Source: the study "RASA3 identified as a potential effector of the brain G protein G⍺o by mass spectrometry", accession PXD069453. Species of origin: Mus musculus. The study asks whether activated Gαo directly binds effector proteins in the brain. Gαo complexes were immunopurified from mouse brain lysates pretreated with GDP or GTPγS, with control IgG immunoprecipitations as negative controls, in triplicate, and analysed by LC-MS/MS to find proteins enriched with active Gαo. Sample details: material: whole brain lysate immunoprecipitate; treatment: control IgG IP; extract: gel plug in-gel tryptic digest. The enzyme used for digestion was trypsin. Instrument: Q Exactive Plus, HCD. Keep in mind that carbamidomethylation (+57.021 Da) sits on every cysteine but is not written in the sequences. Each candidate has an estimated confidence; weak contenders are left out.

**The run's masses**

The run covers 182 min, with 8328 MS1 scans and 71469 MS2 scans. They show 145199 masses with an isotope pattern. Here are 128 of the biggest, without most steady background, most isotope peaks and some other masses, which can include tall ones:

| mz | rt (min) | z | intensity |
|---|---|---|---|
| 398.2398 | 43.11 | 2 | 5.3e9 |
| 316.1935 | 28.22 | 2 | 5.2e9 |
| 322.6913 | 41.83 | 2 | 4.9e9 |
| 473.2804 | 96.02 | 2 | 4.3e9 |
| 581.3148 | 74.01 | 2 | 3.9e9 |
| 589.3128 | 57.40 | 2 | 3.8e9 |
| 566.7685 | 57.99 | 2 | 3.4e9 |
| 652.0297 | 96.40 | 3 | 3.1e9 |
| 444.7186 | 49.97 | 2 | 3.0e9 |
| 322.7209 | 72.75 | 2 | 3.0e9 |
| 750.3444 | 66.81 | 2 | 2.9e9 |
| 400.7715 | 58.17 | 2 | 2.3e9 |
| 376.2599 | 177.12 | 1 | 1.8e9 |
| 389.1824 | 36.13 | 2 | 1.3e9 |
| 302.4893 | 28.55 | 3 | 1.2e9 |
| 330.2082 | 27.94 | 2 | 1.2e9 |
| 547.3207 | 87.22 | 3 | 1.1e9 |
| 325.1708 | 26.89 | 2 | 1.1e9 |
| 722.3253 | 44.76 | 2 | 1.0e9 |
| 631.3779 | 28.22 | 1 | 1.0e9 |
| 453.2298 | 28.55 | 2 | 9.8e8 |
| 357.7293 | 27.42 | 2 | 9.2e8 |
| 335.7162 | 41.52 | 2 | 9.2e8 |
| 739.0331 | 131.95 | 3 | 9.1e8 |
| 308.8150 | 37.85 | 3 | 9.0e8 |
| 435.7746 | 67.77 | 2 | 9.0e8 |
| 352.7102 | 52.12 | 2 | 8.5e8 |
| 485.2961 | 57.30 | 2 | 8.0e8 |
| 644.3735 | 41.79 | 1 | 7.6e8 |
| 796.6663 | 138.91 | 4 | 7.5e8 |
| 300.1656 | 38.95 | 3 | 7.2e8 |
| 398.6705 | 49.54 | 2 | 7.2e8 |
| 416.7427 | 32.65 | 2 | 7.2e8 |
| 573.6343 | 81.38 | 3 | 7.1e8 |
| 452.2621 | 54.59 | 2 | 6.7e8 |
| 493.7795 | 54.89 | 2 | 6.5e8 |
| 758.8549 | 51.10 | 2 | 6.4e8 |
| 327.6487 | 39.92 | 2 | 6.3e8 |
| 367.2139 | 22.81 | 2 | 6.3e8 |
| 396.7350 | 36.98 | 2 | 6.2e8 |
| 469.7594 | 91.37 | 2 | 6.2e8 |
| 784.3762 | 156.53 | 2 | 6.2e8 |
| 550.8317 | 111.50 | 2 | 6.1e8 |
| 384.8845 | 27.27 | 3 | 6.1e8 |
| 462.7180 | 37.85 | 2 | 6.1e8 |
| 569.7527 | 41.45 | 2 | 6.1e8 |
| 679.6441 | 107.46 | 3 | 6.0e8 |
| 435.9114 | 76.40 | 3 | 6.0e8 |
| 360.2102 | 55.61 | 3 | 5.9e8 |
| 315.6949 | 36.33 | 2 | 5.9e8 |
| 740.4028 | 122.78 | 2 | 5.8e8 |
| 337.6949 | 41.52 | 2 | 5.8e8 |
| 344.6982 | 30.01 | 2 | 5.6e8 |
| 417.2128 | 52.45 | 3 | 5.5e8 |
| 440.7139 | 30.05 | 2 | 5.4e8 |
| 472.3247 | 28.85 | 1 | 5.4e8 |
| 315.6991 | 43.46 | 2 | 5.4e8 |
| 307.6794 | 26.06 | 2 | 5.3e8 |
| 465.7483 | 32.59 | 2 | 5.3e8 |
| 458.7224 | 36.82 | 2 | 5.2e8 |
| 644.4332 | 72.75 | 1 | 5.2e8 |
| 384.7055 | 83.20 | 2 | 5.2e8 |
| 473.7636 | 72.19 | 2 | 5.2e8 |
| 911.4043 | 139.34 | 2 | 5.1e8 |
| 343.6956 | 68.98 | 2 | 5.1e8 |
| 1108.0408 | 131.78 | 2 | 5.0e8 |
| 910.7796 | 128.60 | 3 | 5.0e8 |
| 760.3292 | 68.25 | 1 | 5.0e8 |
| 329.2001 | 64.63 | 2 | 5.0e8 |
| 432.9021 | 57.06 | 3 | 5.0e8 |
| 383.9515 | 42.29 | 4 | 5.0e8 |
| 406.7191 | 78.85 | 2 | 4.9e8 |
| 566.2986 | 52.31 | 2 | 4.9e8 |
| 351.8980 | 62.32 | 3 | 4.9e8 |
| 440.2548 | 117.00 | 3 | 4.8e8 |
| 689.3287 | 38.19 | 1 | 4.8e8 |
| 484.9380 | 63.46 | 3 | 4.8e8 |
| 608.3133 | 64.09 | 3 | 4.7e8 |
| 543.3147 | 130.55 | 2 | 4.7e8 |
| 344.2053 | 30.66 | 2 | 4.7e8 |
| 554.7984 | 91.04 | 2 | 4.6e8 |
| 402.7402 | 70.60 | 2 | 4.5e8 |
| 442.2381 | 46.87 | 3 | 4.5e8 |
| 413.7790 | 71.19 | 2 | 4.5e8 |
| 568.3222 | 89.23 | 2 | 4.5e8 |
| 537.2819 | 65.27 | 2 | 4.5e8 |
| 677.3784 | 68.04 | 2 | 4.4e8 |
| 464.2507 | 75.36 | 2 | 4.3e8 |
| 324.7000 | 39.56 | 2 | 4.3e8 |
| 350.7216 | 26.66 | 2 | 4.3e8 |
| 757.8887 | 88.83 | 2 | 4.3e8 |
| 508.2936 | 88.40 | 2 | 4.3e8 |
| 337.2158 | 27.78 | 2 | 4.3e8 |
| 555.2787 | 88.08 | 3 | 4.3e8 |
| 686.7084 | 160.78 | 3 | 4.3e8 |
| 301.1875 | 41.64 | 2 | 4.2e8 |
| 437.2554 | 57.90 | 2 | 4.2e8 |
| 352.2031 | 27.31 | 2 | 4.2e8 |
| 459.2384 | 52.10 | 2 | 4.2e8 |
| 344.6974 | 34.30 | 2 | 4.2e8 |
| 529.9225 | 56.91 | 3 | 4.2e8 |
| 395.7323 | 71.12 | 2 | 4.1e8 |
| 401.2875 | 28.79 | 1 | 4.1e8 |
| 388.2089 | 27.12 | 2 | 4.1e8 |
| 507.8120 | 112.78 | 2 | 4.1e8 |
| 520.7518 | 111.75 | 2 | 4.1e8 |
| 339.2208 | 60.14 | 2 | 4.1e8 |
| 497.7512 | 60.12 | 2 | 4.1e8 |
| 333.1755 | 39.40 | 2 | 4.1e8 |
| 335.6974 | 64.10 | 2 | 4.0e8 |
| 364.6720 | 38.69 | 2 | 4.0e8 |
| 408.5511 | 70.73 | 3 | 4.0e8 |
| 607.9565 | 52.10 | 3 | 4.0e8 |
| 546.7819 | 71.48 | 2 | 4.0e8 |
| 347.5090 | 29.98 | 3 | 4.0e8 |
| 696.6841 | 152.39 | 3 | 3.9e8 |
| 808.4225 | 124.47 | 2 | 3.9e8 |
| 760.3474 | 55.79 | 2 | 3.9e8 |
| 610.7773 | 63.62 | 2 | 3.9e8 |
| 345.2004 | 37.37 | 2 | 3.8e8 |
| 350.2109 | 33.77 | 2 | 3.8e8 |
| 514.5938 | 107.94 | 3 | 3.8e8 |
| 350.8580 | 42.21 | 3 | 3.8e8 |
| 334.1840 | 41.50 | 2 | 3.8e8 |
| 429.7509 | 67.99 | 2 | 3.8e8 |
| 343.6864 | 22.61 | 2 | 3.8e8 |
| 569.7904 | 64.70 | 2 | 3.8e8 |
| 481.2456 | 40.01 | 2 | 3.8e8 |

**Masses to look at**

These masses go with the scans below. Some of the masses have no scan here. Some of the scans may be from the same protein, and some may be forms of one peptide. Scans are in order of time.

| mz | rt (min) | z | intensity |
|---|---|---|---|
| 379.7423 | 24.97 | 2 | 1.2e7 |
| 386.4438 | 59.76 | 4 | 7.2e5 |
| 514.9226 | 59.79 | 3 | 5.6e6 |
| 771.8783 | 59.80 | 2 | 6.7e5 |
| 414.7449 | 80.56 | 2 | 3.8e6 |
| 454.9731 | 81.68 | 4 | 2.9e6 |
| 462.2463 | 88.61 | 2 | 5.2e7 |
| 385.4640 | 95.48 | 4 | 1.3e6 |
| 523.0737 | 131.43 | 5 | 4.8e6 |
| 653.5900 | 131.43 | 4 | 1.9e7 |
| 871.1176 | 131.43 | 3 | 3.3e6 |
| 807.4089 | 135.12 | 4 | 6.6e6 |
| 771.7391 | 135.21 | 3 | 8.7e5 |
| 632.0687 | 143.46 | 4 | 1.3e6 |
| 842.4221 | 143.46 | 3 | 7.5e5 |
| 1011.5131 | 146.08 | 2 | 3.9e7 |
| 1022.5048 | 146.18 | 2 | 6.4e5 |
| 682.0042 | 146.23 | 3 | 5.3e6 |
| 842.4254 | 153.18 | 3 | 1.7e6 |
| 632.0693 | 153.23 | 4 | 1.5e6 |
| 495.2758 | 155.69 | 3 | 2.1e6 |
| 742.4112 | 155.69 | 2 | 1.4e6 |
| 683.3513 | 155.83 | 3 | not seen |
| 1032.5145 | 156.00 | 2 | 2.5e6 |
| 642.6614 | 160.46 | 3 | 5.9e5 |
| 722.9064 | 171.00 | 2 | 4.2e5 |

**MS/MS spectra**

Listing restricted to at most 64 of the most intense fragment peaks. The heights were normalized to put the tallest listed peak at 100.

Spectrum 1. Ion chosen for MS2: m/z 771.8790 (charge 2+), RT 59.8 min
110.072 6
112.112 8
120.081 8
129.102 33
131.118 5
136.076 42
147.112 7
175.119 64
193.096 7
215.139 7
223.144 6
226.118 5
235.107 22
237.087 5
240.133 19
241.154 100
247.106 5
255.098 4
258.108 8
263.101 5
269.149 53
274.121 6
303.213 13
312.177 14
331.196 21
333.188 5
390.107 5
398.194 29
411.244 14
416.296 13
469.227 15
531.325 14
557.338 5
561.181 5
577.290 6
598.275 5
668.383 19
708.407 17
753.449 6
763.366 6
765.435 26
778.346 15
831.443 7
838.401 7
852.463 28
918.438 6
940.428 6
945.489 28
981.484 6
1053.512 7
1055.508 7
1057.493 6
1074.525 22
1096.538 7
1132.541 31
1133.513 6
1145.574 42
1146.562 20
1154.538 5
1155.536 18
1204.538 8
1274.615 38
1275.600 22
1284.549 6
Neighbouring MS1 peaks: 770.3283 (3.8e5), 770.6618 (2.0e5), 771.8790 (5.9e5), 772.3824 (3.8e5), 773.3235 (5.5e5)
Candidate: (+26.02)-ELEAENYHDIKR
How sure: fairly high, 90%
Protein: Spectrin beta chain, non-erythrocytic 1 (Sptbn1, Q62261)
What each peak is: {"241.154": "a2", "175.119": "y1", "269.149": "b2", "136.076": "Y immonium", "1145.574": "y9", "1274.615": "y10", "398.194": "b3", "945.489": "y7", "1074.525": "y8", "668.383": "y5", "469.227": "b4", "531.325": "y4", "416.296": "y3", "303.213": "y2", "831.443": "y6", "110.072": "H immonium", "1057.493": "y8-NH3", "763.366": "parent-NH3++", "598.275": "b5"}

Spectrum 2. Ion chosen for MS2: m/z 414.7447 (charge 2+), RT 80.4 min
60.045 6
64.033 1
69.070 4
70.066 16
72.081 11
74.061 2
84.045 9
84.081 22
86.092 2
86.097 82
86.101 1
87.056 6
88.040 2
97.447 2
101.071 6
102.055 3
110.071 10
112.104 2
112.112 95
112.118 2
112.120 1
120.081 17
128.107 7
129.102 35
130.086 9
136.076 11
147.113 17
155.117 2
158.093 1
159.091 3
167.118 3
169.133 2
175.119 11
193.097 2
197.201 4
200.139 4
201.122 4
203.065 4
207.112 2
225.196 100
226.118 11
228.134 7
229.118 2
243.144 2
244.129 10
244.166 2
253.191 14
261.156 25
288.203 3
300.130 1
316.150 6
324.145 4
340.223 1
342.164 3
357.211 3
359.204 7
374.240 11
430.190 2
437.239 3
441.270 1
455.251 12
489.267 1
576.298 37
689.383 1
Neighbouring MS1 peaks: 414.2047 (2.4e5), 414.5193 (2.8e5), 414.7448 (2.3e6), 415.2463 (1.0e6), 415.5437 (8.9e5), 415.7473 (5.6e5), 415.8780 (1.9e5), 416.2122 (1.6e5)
Candidate: (+26.02)-LISDINK
How sure: fairly high, 90%
Protein: Spectrin beta chain, non-erythrocytic 1 (Sptbn1, Q62261) (or a close relative)
What each peak is: {"225.196": "a2", "112.112": "a1", "86.097": "L/I immonium", "576.298": "y5", "129.102": "y1-H2O", "261.156": "y2", "84.081": "K-NH3 immonium", "147.113": "y1", "253.191": "b2", "455.251": "b4", "374.240": "y3", "244.129": "y2-NH3", "130.086": "y1-NH3", "228.134": "internal-IN", "60.045": "S immonium", "87.056": "N immonium", "316.150": "internal-ISD", "203.065": "internal-SD", "201.122": "internal-IS", "200.139": "internal-IN-CO", "437.239": "b4-H2O", "357.211": "y3-NH3", "243.144": "y2-H2O", "88.040": "D immonium", "229.118": "internal-DI", "430.190": "internal-SDIN", "689.383": "y6", "489.267": "y4", "340.223": "b3"}

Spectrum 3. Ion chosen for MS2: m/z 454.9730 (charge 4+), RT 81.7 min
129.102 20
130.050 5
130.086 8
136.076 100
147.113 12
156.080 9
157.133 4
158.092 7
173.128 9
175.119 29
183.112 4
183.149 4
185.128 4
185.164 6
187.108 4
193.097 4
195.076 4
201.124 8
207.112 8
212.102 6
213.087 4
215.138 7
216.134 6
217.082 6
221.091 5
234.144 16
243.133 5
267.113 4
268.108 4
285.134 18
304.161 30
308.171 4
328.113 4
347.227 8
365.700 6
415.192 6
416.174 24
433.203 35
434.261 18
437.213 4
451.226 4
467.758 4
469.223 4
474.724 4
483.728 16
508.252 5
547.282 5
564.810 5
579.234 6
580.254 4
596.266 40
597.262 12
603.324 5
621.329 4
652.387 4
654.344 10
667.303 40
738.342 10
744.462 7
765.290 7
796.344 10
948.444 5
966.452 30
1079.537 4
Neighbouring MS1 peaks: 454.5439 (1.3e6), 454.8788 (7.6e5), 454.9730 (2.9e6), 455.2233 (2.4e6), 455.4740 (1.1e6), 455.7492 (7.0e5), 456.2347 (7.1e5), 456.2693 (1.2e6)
Candidate: (+42.01)-KHEAIETDIAAYEER
How sure: medium, 70%
Protein: Spectrin beta chain, non-erythrocytic 1 (Sptbn1, Q62261), if the peptide is right
What each peak is: {"136.076": "Y immonium", "667.303": "y5", "596.266": "y4", "433.203": "y3", "966.452": "b8", "304.161": "y2", "175.119": "y1", "416.174": "y3-NH3", "483.728": "b8++", "738.342": "y6", "158.092": "y1-NH3", "215.138": "internal-IE-CO", "579.234": "y4-NH3", "415.192": "y3-H2O", "217.082": "internal-TD", "948.444": "b8-H2O", "243.133": "internal-IE", "508.252": "b4", "603.324": "b5-H2O", "621.329": "b5", "474.724": "b8-H2O++", "451.226": "internal-HEAI", "1079.537": "b9", "185.128": "internal-AI", "308.171": "b2", "437.213": "b3", "157.133": "internal-AI-CO"}

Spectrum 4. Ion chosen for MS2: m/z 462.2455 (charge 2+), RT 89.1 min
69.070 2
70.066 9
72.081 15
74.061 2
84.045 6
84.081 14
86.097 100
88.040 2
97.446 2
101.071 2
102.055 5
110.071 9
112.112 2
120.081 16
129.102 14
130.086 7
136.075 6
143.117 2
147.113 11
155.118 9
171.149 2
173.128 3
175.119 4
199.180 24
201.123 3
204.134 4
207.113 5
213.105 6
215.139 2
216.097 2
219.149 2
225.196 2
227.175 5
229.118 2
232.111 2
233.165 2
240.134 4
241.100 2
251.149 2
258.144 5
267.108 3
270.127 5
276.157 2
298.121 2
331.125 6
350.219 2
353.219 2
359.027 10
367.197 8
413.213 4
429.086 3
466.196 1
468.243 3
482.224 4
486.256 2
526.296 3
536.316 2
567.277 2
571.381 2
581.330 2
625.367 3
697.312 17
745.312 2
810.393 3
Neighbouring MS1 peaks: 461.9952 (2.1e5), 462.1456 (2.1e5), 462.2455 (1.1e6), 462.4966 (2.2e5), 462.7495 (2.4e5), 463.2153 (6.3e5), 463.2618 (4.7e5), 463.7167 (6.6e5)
Candidate: LLSQDYGK
How sure: high, 99%
Protein: Spectrin beta chain, non-erythrocytic 1 (Sptbn1, Q62261)
What each peak is: {"86.097": "L/I immonium", "199.180": "a2", "697.312": "y6", "84.081": "K-NH3 immonium", "129.102": "y1-H2O", "147.113": "y1", "367.197": "y3", "130.086": "y1-NH3", "331.125": "internal-SQD", "84.045": "Q-NH3 immonium", "136.075": "Y immonium", "227.175": "b2", "482.224": "y4", "204.134": "y2", "810.393": "y7", "201.123": "internal-LS", "173.128": "internal-LS-CO", "216.097": "internal-SQ", "101.071": "Q immonium", "88.040": "D immonium"}

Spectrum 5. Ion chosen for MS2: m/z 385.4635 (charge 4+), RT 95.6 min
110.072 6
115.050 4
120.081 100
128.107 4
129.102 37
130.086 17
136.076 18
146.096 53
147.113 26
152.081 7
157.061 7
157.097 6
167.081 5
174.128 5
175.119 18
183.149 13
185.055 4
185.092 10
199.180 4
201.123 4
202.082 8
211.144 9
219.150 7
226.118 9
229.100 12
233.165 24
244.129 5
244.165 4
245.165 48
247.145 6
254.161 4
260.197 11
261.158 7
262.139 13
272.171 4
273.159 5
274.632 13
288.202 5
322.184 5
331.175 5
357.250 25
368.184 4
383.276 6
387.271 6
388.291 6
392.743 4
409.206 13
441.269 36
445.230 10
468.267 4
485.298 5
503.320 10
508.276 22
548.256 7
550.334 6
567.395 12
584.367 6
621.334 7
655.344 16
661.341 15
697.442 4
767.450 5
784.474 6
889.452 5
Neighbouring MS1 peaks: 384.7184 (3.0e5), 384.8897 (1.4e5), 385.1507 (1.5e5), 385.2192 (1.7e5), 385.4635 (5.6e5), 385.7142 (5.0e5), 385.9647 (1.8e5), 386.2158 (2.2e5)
Candidate: (+42.01)-HRPDLIDFDKLK
How sure: low, 55%
Protein: Spectrin beta chain, non-erythrocytic 1 (Sptbn1, Q62261) (or a close relative), if the peptide is right
What each peak is: {"120.081": "F immonium", "129.102": "y1-H2O", "147.113": "y1", "130.086": "y1-NH3", "661.341": "b5", "274.632": "b4++", "260.197": "y2", "503.320": "y4", "445.230": "b7++", "548.256": "b4", "152.081": "a1", "388.291": "y3", "110.072": "H immonium", "889.452": "b7", "331.175": "b5++"}

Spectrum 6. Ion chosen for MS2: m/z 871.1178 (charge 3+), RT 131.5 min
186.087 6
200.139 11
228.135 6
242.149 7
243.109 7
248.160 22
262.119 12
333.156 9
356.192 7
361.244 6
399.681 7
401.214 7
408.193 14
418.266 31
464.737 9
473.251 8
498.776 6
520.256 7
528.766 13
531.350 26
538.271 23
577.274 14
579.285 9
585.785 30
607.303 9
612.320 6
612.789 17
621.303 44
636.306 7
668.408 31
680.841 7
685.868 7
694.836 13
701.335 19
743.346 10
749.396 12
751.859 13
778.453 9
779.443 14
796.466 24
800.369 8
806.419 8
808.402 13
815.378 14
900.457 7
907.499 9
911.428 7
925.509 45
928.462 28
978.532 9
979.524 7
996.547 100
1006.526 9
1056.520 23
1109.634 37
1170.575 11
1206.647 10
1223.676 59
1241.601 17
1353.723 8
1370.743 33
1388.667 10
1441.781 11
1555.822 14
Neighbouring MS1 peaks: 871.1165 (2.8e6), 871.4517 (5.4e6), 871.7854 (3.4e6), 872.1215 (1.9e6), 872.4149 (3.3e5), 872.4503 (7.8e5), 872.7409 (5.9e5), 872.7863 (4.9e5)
Candidate: KSNAHYNLQNAFNLAEQHLGLTK
How sure: high, 99%
Protein: Spectrin beta chain, non-erythrocytic 1 (Sptbn1, Q62261)
What each peak is: {"996.547": "y9", "1223.676": "y11", "925.509": "y8", "621.303": "b11++", "1109.634": "y10", "1370.743": "y12", "668.408": "y6", "418.266": "y4", "585.785": "b10++", "928.462": "b8", "531.350": "y5", "796.466": "y7", "538.271": "b5", "1056.520": "b9", "248.160": "y2", "701.335": "b6", "612.789": "b11-NH3++", "1241.601": "b11", "577.274": "b10-NH3++", "408.193": "b7++", "1555.822": "y14", "779.443": "y7-NH3", "815.378": "b7", "528.766": "b9++", "694.836": "b12++", "751.859": "b13++", "808.402": "b14++", "262.119": "internal-FN", "1441.781": "y13", "200.139": "internal-NL-CO", "743.346": "b13-NH3++", "1388.667": "b12", "1206.647": "y11-NH3", "333.156": "internal-NAF", "778.453": "y7-H2O", "464.737": "b8++", "907.499": "y8-H2O", "978.532": "y9-H2O", "1353.723": "y12-NH3", "356.192": "internal-NLQ", "911.428": "b8-NH3", "242.149": "internal-LQ", "979.524": "y9-NH3", "685.868": "y12++", "243.109": "internal-QN", "401.214": "b4", "399.681": "b7-NH3++", "361.244": "y3", "186.087": "internal-NA", "498.776": "y9++", "228.135": "internal-NL"}

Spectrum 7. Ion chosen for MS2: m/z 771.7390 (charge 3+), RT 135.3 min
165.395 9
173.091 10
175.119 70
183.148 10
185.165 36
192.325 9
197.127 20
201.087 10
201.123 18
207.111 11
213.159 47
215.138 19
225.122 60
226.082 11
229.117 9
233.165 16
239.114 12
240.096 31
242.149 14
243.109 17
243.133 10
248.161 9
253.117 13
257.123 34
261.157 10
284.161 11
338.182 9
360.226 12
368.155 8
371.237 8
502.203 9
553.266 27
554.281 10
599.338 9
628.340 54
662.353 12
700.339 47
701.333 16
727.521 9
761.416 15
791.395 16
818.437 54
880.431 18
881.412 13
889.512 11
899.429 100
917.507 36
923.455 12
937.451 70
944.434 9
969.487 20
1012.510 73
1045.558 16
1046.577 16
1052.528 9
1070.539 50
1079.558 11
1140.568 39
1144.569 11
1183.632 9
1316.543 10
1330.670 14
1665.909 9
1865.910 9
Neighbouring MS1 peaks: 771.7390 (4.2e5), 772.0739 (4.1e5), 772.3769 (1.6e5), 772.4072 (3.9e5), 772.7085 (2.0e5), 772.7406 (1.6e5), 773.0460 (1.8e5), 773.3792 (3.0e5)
Candidate: KFAN(+0.98)SLVGVQQQLQAFNTYR
How sure: fairly high, 90%
Protein: Spectrin beta chain, non-erythrocytic 1 (Sptbn1, Q62261)
What each peak is: {"899.429": "y7", "1012.510": "y8", "175.119": "y1", "818.437": "b8", "700.339": "y5", "1140.568": "y9", "917.507": "b9", "553.266": "y4", "1045.558": "b10", "761.416": "b7", "881.412": "y7-H2O", "662.353": "b6", "889.512": "a9", "338.182": "y2"}

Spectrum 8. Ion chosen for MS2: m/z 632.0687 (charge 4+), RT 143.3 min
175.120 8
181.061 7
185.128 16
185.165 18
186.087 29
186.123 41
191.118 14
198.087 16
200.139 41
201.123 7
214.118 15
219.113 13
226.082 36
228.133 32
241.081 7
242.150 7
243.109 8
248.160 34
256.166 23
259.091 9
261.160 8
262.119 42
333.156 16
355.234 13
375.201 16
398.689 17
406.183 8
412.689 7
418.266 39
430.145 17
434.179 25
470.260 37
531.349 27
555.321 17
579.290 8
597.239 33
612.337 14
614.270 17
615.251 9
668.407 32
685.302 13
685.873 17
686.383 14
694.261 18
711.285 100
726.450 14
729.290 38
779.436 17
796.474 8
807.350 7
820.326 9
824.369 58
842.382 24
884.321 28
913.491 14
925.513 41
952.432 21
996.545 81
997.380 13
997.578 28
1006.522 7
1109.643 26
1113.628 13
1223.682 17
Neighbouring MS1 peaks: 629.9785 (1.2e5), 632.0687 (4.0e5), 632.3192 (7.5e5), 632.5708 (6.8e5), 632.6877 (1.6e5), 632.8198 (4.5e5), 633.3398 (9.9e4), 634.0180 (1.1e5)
Relative to scan 6, the neutral mass is about 86.09 Da lighter. The peaks in common include that scan's y5, y6, y7, y8, y9, y10, y11 and y12++. Shifted by that mass: that scan's b6 to 615.251 (b5 here), b7 to 729.290 (b6 here), b8 to 842.382 (b7 here).
Candidate: (+42.01)-SNAHYNLQNAFNLAEQHLGLTK
How sure: fairly high, 90%
Protein: Spectrin beta chain, non-erythrocytic 1 (Sptbn1, Q62261)
What each peak is: {"711.285": "b6-H2O", "996.545": "y9", "824.369": "b7-H2O", "262.119": "internal-FN", "200.139": "internal-NL-CO", "925.513": "y8", "418.266": "y4", "729.290": "b6", "226.082": "b2-H2O", "248.160": "y2", "597.239": "b5-H2O", "668.407": "y6", "228.133": "internal-NL", "186.087": "internal-NA", "531.349": "y5", "1109.643": "y10", "434.179": "b4-H2O", "842.382": "b7", "952.432": "b8-H2O", "1223.682": "y11", "779.436": "y7-NH3", "555.321": "y10++", "685.873": "y12++", "375.201": "internal-FNL", "333.156": "internal-NAF", "185.128": "internal-LA", "191.118": "internal-AF-CO", "612.337": "y11++", "219.113": "internal-AF", "615.251": "b5", "243.109": "internal-QN", "796.474": "y7", "412.689": "b7-H2O++", "201.123": "y4-NH3++", "242.150": "internal-LQ"}

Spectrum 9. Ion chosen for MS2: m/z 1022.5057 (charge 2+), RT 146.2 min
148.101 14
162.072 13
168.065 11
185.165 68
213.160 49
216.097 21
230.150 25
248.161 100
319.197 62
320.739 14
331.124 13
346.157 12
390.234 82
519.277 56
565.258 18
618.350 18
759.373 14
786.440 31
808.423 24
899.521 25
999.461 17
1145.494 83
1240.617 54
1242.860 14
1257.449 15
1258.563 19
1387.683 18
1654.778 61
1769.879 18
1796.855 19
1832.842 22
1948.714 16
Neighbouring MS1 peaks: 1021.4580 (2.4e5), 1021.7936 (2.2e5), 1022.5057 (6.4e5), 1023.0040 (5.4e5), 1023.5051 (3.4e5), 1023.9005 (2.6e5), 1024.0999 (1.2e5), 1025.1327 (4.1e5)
Candidate: LVSQDNFGFDLPAVEAATK plus a sodium ion in place of a proton (+21.982 Da), site not determined
How sure: fairly high, 90%
Protein: Spectrin beta chain, non-erythrocytic 1 (Sptbn1, Q62261)
What each peak is: {"248.161": "y2", "1145.494": "b10", "390.234": "y4", "185.165": "a2", "319.197": "y3", "1654.778": "b15", "519.277": "y5", "1240.617": "y12", "213.160": "b2", "786.440": "y8", "899.521": "y9", "230.150": "y2-H2O", "216.097": "internal-SQ", "1258.563": "b11", "1796.855": "b17", "1387.683": "y13", "618.350": "y6", "331.124": "internal-SQD"}

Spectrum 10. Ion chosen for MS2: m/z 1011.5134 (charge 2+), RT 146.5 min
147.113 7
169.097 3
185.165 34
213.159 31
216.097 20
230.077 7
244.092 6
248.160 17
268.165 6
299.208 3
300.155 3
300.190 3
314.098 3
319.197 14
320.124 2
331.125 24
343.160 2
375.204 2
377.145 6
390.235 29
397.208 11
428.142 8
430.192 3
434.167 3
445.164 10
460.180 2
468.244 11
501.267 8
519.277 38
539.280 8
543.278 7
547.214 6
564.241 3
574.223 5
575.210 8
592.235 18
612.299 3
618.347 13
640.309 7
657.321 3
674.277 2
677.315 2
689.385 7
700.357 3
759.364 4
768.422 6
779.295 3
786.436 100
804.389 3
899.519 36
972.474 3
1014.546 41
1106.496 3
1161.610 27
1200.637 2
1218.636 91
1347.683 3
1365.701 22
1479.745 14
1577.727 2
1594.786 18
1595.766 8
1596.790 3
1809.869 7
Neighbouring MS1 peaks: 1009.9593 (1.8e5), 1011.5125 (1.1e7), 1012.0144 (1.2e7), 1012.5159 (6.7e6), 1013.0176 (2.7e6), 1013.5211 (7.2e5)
Compared with scan 9, this peptide measures about 21.98 Da lighter. Recurring here: scan 9's b2, y2, y3, y4, y5, y6, y8 and y9. Shifted by that mass: that scan's y12 to 1218.636, y13 to 1365.701.
Candidate: LVSQDNFGFDLPAVEAATK
How sure: high, 99%
Protein: Spectrin beta chain, non-erythrocytic 1 (Sptbn1, Q62261)
What each peak is: {"786.436": "y8", "1218.636": "y12", "1014.546": "y10", "519.277": "y5", "899.519": "y9", "185.165": "a2", "213.159": "b2", "390.235": "y4", "1161.610": "y11", "331.125": "internal-SQD", "1365.701": "y13", "216.097": "internal-SQ", "1594.786": "y15", "248.160": "y2", "319.197": "y3", "1479.745": "y14", "618.347": "y6", "397.208": "internal-DLPA", "468.244": "internal-PAVEA", "539.280": "internal-PAVEAA", "501.267": "y5-H2O", "543.278": "b5", "230.077": "internal-DN", "147.113": "y1", "689.385": "y7", "1809.869": "y17", "377.145": "internal-DNF", "768.422": "y8-H2O", "244.092": "internal-QD", "268.165": "internal-PAV", "430.192": "internal-VSQD", "300.190": "b3", "169.097": "internal-PA", "434.167": "internal-DNFG", "300.155": "internal-AVE", "1347.683": "y13-H2O", "657.321": "b6", "804.389": "b7", "320.124": "internal-GFD"}

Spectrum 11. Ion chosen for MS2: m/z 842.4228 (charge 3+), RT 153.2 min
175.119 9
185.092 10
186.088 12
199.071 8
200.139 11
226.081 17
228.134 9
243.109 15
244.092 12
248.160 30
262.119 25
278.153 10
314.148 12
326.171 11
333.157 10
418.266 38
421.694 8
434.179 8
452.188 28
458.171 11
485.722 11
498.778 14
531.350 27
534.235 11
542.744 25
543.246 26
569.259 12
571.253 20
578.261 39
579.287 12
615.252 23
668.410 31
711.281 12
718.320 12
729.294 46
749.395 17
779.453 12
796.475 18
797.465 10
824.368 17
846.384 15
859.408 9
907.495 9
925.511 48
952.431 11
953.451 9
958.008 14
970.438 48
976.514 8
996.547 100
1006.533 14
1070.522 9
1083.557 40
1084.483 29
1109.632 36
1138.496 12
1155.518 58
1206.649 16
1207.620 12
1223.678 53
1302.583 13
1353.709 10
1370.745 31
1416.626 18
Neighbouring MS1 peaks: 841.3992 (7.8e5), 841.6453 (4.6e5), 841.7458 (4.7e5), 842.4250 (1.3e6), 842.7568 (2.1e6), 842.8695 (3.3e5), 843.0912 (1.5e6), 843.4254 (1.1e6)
The same neutral mass as scan 8, in a different charge state, but 10 min later. Recurring here: scan 8's y4, y5, y6, y7, y8, y9, y10 and y11.
Candidate: (+42.01)-SNAHYNLQNAFNLAEQHLGLTK
How sure: fairly high, 85%
Protein: Spectrin beta chain, non-erythrocytic 1 (Sptbn1, Q62261)
What each peak is: {"996.547": "y9", "1155.518": "b10", "1223.678": "y11", "925.511": "y8", "970.438": "b8", "729.294": "b6", "578.261": "b10++", "418.266": "y4", "1109.632": "y10", "668.410": "y6", "1370.745": "y12", "248.160": "y2", "1084.483": "b9", "452.188": "b4", "531.350": "y5", "543.246": "b9++ isotope", "542.744": "b9++", "262.119": "internal-FN", "615.252": "b5", "1416.626": "b12", "796.475": "y7", "824.368": "b7-H2O", "226.081": "b2-H2O", "1206.649": "y11-NH3", "243.109": "internal-QN", "498.778": "y9++", "1302.583": "b11", "1138.496": "b10-NH3", "711.281": "b6-H2O", "314.148": "internal-QNA", "244.092": "b2", "569.259": "b10-H2O++", "186.088": "internal-NA", "485.722": "b8++", "534.235": "b9-NH3++", "200.139": "internal-NL-CO", "952.431": "b8-H2O", "333.157": "internal-NAF", "1353.709": "y12-NH3", "228.134": "internal-NL", "907.495": "y8-H2O", "434.179": "b4-H2O", "421.694": "b7++"}

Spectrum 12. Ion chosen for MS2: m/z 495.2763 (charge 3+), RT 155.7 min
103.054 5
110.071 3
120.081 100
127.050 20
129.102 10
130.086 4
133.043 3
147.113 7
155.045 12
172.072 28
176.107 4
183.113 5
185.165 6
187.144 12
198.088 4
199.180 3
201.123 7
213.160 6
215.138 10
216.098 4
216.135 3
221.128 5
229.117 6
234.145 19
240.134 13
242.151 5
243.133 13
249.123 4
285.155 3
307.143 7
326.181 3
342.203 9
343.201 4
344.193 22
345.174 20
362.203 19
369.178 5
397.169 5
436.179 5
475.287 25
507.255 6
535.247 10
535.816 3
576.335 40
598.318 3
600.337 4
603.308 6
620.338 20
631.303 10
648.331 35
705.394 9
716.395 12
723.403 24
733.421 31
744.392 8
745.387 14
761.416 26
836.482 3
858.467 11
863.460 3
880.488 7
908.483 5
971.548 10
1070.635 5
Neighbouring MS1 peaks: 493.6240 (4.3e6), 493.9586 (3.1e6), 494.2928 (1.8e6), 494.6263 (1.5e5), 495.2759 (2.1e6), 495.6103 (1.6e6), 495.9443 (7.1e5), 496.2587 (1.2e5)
Candidate: GNLEVLLFTIQSK with a sodium ion in place of a proton (+21.982 Da); the site is not settled
How sure: fairly high, 90%
Protein: Spectrin beta chain, non-erythrocytic 1 (Sptbn1, Q62261)
What each peak is: {"120.081": "F immonium", "576.335": "y5", "648.331": "b6", "733.421": "a7", "172.072": "b2", "761.416": "b7", "475.287": "y4", "723.403": "y6", "344.193": "y3-H2O", "620.338": "a6", "345.174": "y3-NH3", "234.145": "y2", "362.203": "y3", "155.045": "b2-NH3", "187.144": "internal-TI-CO", "215.138": "internal-TI", "535.247": "b5", "129.102": "y1-H2O", "631.303": "b6-NH3", "705.394": "y6-H2O", "744.392": "b7-NH3", "147.113": "y1", "880.488": "a8", "507.255": "a5", "185.165": "internal-VL-CO", "213.160": "internal-VL", "436.179": "b4", "221.128": "internal-FT-CO", "242.151": "internal-IQ", "908.483": "b8", "249.123": "internal-FT", "130.086": "y1-NH3", "216.098": "internal-QS", "600.337": "y10++", "198.088": "internal-QS-H2O", "836.482": "y7", "285.155": "b3", "216.135": "y2-H2O"}

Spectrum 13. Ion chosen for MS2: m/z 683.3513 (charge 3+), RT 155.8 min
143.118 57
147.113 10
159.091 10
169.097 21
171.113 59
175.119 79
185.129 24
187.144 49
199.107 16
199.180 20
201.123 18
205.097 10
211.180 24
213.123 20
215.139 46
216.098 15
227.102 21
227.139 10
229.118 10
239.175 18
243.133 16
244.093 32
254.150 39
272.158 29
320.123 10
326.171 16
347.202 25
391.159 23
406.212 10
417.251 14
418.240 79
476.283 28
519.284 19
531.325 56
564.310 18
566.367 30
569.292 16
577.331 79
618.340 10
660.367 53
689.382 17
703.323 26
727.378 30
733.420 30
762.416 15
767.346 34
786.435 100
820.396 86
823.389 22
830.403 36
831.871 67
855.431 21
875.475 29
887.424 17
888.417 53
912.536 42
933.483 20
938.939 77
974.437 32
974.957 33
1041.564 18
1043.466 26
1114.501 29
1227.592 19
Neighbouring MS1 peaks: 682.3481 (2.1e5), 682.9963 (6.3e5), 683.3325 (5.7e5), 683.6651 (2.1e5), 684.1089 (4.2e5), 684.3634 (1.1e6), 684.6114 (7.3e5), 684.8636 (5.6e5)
Candidate: (+26.02)-LVSQDNFGFDLPAVEAATK
How sure: low, 40%
Protein: Spectrin beta chain, non-erythrocytic 1 (Sptbn1, Q62261), if the peptide is right
What each peak is: {"786.435": "y8", "830.403": "b7", "211.180": "a2", "239.175": "b2", "689.382": "y7", "887.424": "b8", "569.292": "b5", "147.113": "y1", "618.340": "y6"}

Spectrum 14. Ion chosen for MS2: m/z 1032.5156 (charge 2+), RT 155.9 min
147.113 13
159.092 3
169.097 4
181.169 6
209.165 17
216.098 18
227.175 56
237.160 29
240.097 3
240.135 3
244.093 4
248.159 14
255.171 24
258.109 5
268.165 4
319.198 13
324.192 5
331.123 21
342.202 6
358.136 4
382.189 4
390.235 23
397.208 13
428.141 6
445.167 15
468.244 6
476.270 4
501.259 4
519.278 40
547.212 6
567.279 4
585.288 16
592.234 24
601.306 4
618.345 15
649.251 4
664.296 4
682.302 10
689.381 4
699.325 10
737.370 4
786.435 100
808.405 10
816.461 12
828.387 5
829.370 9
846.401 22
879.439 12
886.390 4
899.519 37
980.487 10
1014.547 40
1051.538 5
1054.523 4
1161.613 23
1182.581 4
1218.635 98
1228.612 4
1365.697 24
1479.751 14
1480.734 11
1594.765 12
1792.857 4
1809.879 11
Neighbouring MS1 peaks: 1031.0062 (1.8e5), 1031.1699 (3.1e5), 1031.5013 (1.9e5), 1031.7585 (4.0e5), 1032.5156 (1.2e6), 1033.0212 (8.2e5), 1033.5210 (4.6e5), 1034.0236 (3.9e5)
Candidate: (+42.01)-LVSQDNFGFDLPAVEAATK
How sure: very low, 30%
Protein: Spectrin beta chain, non-erythrocytic 1 (Sptbn1, Q62261), if the peptide is right
What each peak is: {"786.435": "y8", "1218.635": "y12", "227.175": "a2", "519.278": "y5", "1014.547": "y10", "899.519": "y9", "237.160": "b2-H2O", "1365.697": "y13", "255.171": "b2", "1161.613": "y11", "390.235": "y4", "846.401": "b7", "331.123": "internal-SQD", "216.098": "internal-SQ", "585.288": "b5", "618.345": "y6", "445.167": "internal-SQDN", "248.159": "y2", "1479.751": "y14", "319.198": "y3", "147.113": "y1", "397.208": "internal-DLPA", "1594.765": "y15", "1809.879": "y17", "682.302": "b6-NH3", "699.325": "b6", "829.370": "b7-NH3", "342.202": "b3", "468.244": "internal-PAVEA", "324.192": "b3-H2O", "828.387": "b7-H2O", "689.381": "y7", "268.165": "internal-PAV", "567.279": "b5-H2O", "1792.857": "y17-NH3", "244.093": "internal-QD", "601.306": "y12-NH3++", "886.390": "b8-NH3", "358.136": "internal-QDN", "501.259": "y5-H2O", "169.097": "internal-PA"}

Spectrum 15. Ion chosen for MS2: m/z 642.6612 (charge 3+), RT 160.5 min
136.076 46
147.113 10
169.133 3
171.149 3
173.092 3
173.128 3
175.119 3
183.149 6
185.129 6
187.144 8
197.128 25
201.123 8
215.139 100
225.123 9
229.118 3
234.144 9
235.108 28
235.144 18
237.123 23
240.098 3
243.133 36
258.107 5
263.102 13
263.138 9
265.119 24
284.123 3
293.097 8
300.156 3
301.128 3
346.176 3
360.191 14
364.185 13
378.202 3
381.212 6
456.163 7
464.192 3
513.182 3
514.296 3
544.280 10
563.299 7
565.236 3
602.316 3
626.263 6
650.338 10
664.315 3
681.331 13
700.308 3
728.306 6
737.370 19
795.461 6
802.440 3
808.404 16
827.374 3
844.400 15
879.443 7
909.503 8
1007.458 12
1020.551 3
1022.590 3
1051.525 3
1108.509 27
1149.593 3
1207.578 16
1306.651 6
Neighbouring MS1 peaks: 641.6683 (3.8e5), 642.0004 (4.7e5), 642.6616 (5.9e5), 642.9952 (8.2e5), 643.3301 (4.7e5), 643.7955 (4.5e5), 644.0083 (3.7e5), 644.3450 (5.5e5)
Candidate: (+42.01)-SIITYVVTYYHYFSK
How sure: fairly high, 85%
Protein: Spectrin beta chain, non-erythrocytic 1 (Sptbn1, Q62261)
What each peak is: {"215.139": "a2", "136.076": "Y immonium", "243.133": "b2", "235.108": "internal-FS", "1108.509": "y8", "265.119": "internal-TY", "237.123": "internal-TY-CO", "235.144": "internal-YV-CO", "1207.578": "y9", "844.400": "y6", "360.191": "internal-ITY-H2O", "681.331": "y5", "364.185": "y3-NH3", "1007.458": "y7", "544.280": "y4", "147.113": "y1", "234.144": "y2", "225.123": "b2-H2O", "263.138": "internal-YV", "201.123": "internal-VT", "381.212": "y3", "1306.651": "y10", "827.374": "y6-NH3", "464.192": "internal-YYH", "301.128": "internal-YH", "602.316": "b5-H2O", "664.315": "y5-NH3", "173.128": "internal-VT-CO", "378.202": "internal-ITY", "565.236": "internal-TYYH"}

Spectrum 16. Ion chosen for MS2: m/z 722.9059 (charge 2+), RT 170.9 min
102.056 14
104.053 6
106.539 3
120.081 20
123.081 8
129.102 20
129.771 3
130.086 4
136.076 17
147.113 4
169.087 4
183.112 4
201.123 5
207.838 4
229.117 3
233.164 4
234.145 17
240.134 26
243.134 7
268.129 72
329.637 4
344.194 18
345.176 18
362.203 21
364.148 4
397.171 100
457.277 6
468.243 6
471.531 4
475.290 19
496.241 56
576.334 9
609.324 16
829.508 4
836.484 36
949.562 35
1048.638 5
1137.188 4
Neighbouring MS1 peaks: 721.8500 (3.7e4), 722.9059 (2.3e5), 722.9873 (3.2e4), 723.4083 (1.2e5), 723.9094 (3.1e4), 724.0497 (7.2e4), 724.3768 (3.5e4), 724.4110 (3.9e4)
Relative to scan 12, the neutral mass is about 39.01 Da lighter. Recurring here: scan 12's y1, y2, y3, y4, y5 and y7. Moved by the same mass: scan 12's b4 to 397.171, b5 to 496.241, b6 to 609.324.
Candidate: GN(-17.03)LEVLLFTIQSK
How sure: medium, 70%
Protein: Spectrin beta chain, non-erythrocytic 1 (Sptbn1, Q62261), if the peptide is right
What each peak is: {"397.171": "b4", "268.129": "b3", "496.241": "b5", "836.484": "y7", "949.562": "y8", "240.134": "a3", "362.203": "y3", "120.081": "F immonium", "129.102": "y1-H2O", "475.290": "y4", "345.176": "y3-NH3", "344.194": "y3-H2O", "234.145": "y2", "609.324": "b6", "102.056": "E immonium", "576.334": "y5", "243.134": "internal-LE", "457.277": "y4-H2O", "468.243": "a5", "1048.638": "y9", "201.123": "internal-EV-CO", "147.113": "y1", "130.086": "y1-NH3", "229.117": "internal-EV"}

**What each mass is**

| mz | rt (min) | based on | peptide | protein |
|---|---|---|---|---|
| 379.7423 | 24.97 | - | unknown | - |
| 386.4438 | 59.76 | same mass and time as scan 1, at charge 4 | (+26.02)-ELEAENYHDIKR | Sptbn1 |
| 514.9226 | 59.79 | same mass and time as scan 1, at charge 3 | (+26.02)-ELEAENYHDIKR | Sptbn1 |
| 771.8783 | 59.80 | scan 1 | (+26.02)-ELEAENYHDIKR | Sptbn1 |
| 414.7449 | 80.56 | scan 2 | (+26.02)-LISDINK | Sptbn1 (or a close relative) |
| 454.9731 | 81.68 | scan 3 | (+42.01)-KHEAIETDIAAYEER (uncertain) | Sptbn1, if the peptide is right |
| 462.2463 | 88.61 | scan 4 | LLSQDYGK | Sptbn1 |
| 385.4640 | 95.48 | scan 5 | (+42.01)-HRPDLIDFDKLK (uncertain) | Sptbn1 (or a close relative), if the peptide is right |
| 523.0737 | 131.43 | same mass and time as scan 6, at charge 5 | KSNAHYNLQNAFNLAEQHLGLTK | Sptbn1 |
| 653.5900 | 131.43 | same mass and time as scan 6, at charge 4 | KSNAHYNLQNAFNLAEQHLGLTK | Sptbn1 |
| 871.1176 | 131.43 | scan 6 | KSNAHYNLQNAFNLAEQHLGLTK | Sptbn1 |
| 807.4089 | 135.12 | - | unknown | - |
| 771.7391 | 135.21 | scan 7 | KFAN(+0.98)SLVGVQQQLQAFNTYR | Sptbn1 |
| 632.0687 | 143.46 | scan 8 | (+42.01)-SNAHYNLQNAFNLAEQHLGLTK | Sptbn1 |
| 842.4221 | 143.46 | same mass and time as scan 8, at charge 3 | (+42.01)-SNAHYNLQNAFNLAEQHLGLTK | Sptbn1 |
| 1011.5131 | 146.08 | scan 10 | LVSQDNFGFDLPAVEAATK | Sptbn1 |
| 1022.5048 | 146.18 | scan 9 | LVSQDNFGFDLPAVEAATK with a sodium ion in place of a proton (+21.982 Da) (unlocalised) | Sptbn1 |
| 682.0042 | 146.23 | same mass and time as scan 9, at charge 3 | LVSQDNFGFDLPAVEAATK and a sodium ion in place of a proton (+21.982 Da), position not fixed by the fragments | Sptbn1 |
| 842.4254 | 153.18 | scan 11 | (+42.01)-SNAHYNLQNAFNLAEQHLGLTK | Sptbn1 |
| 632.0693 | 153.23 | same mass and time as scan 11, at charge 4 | (+42.01)-SNAHYNLQNAFNLAEQHLGLTK | Sptbn1 |
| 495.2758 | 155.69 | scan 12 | GNLEVLLFTIQSK with a sodium ion in place of a proton (+21.982 Da); the site is not settled | Sptbn1 |
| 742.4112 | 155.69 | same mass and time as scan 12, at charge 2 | GNLEVLLFTIQSK with a sodium ion in place of a proton (+21.982 Da) (unlocalised) | Sptbn1 |
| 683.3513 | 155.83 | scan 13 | (+26.02)-LVSQDNFGFDLPAVEAATK (only a guess) | Sptbn1, if the peptide is right |
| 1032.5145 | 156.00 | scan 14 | (+42.01)-LVSQDNFGFDLPAVEAATK (only a guess) | Sptbn1, if the peptide is right |
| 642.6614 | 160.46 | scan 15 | (+42.01)-SIITYVVTYYHYFSK | Sptbn1 |
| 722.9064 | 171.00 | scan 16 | GN(-17.03)LEVLLFTIQSK (uncertain) | Sptbn1, if the peptide is right |

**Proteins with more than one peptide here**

- Scans 1, 2, 4, 6, 7, 8, 9, 10, 11, 12 and 15: 9 peptides of Spectrin beta chain, non-erythrocytic 1 (Sptbn1, Q62261). These scans cover residues 227-249, 265-279, 329-348, 360-372, 388-394, 444-462, 487-498 and 551-558 of its 2363 residues. 1 of the peptides could also come from a close relative. Scans 3, 5, 13, 14 and 16 may belong here too.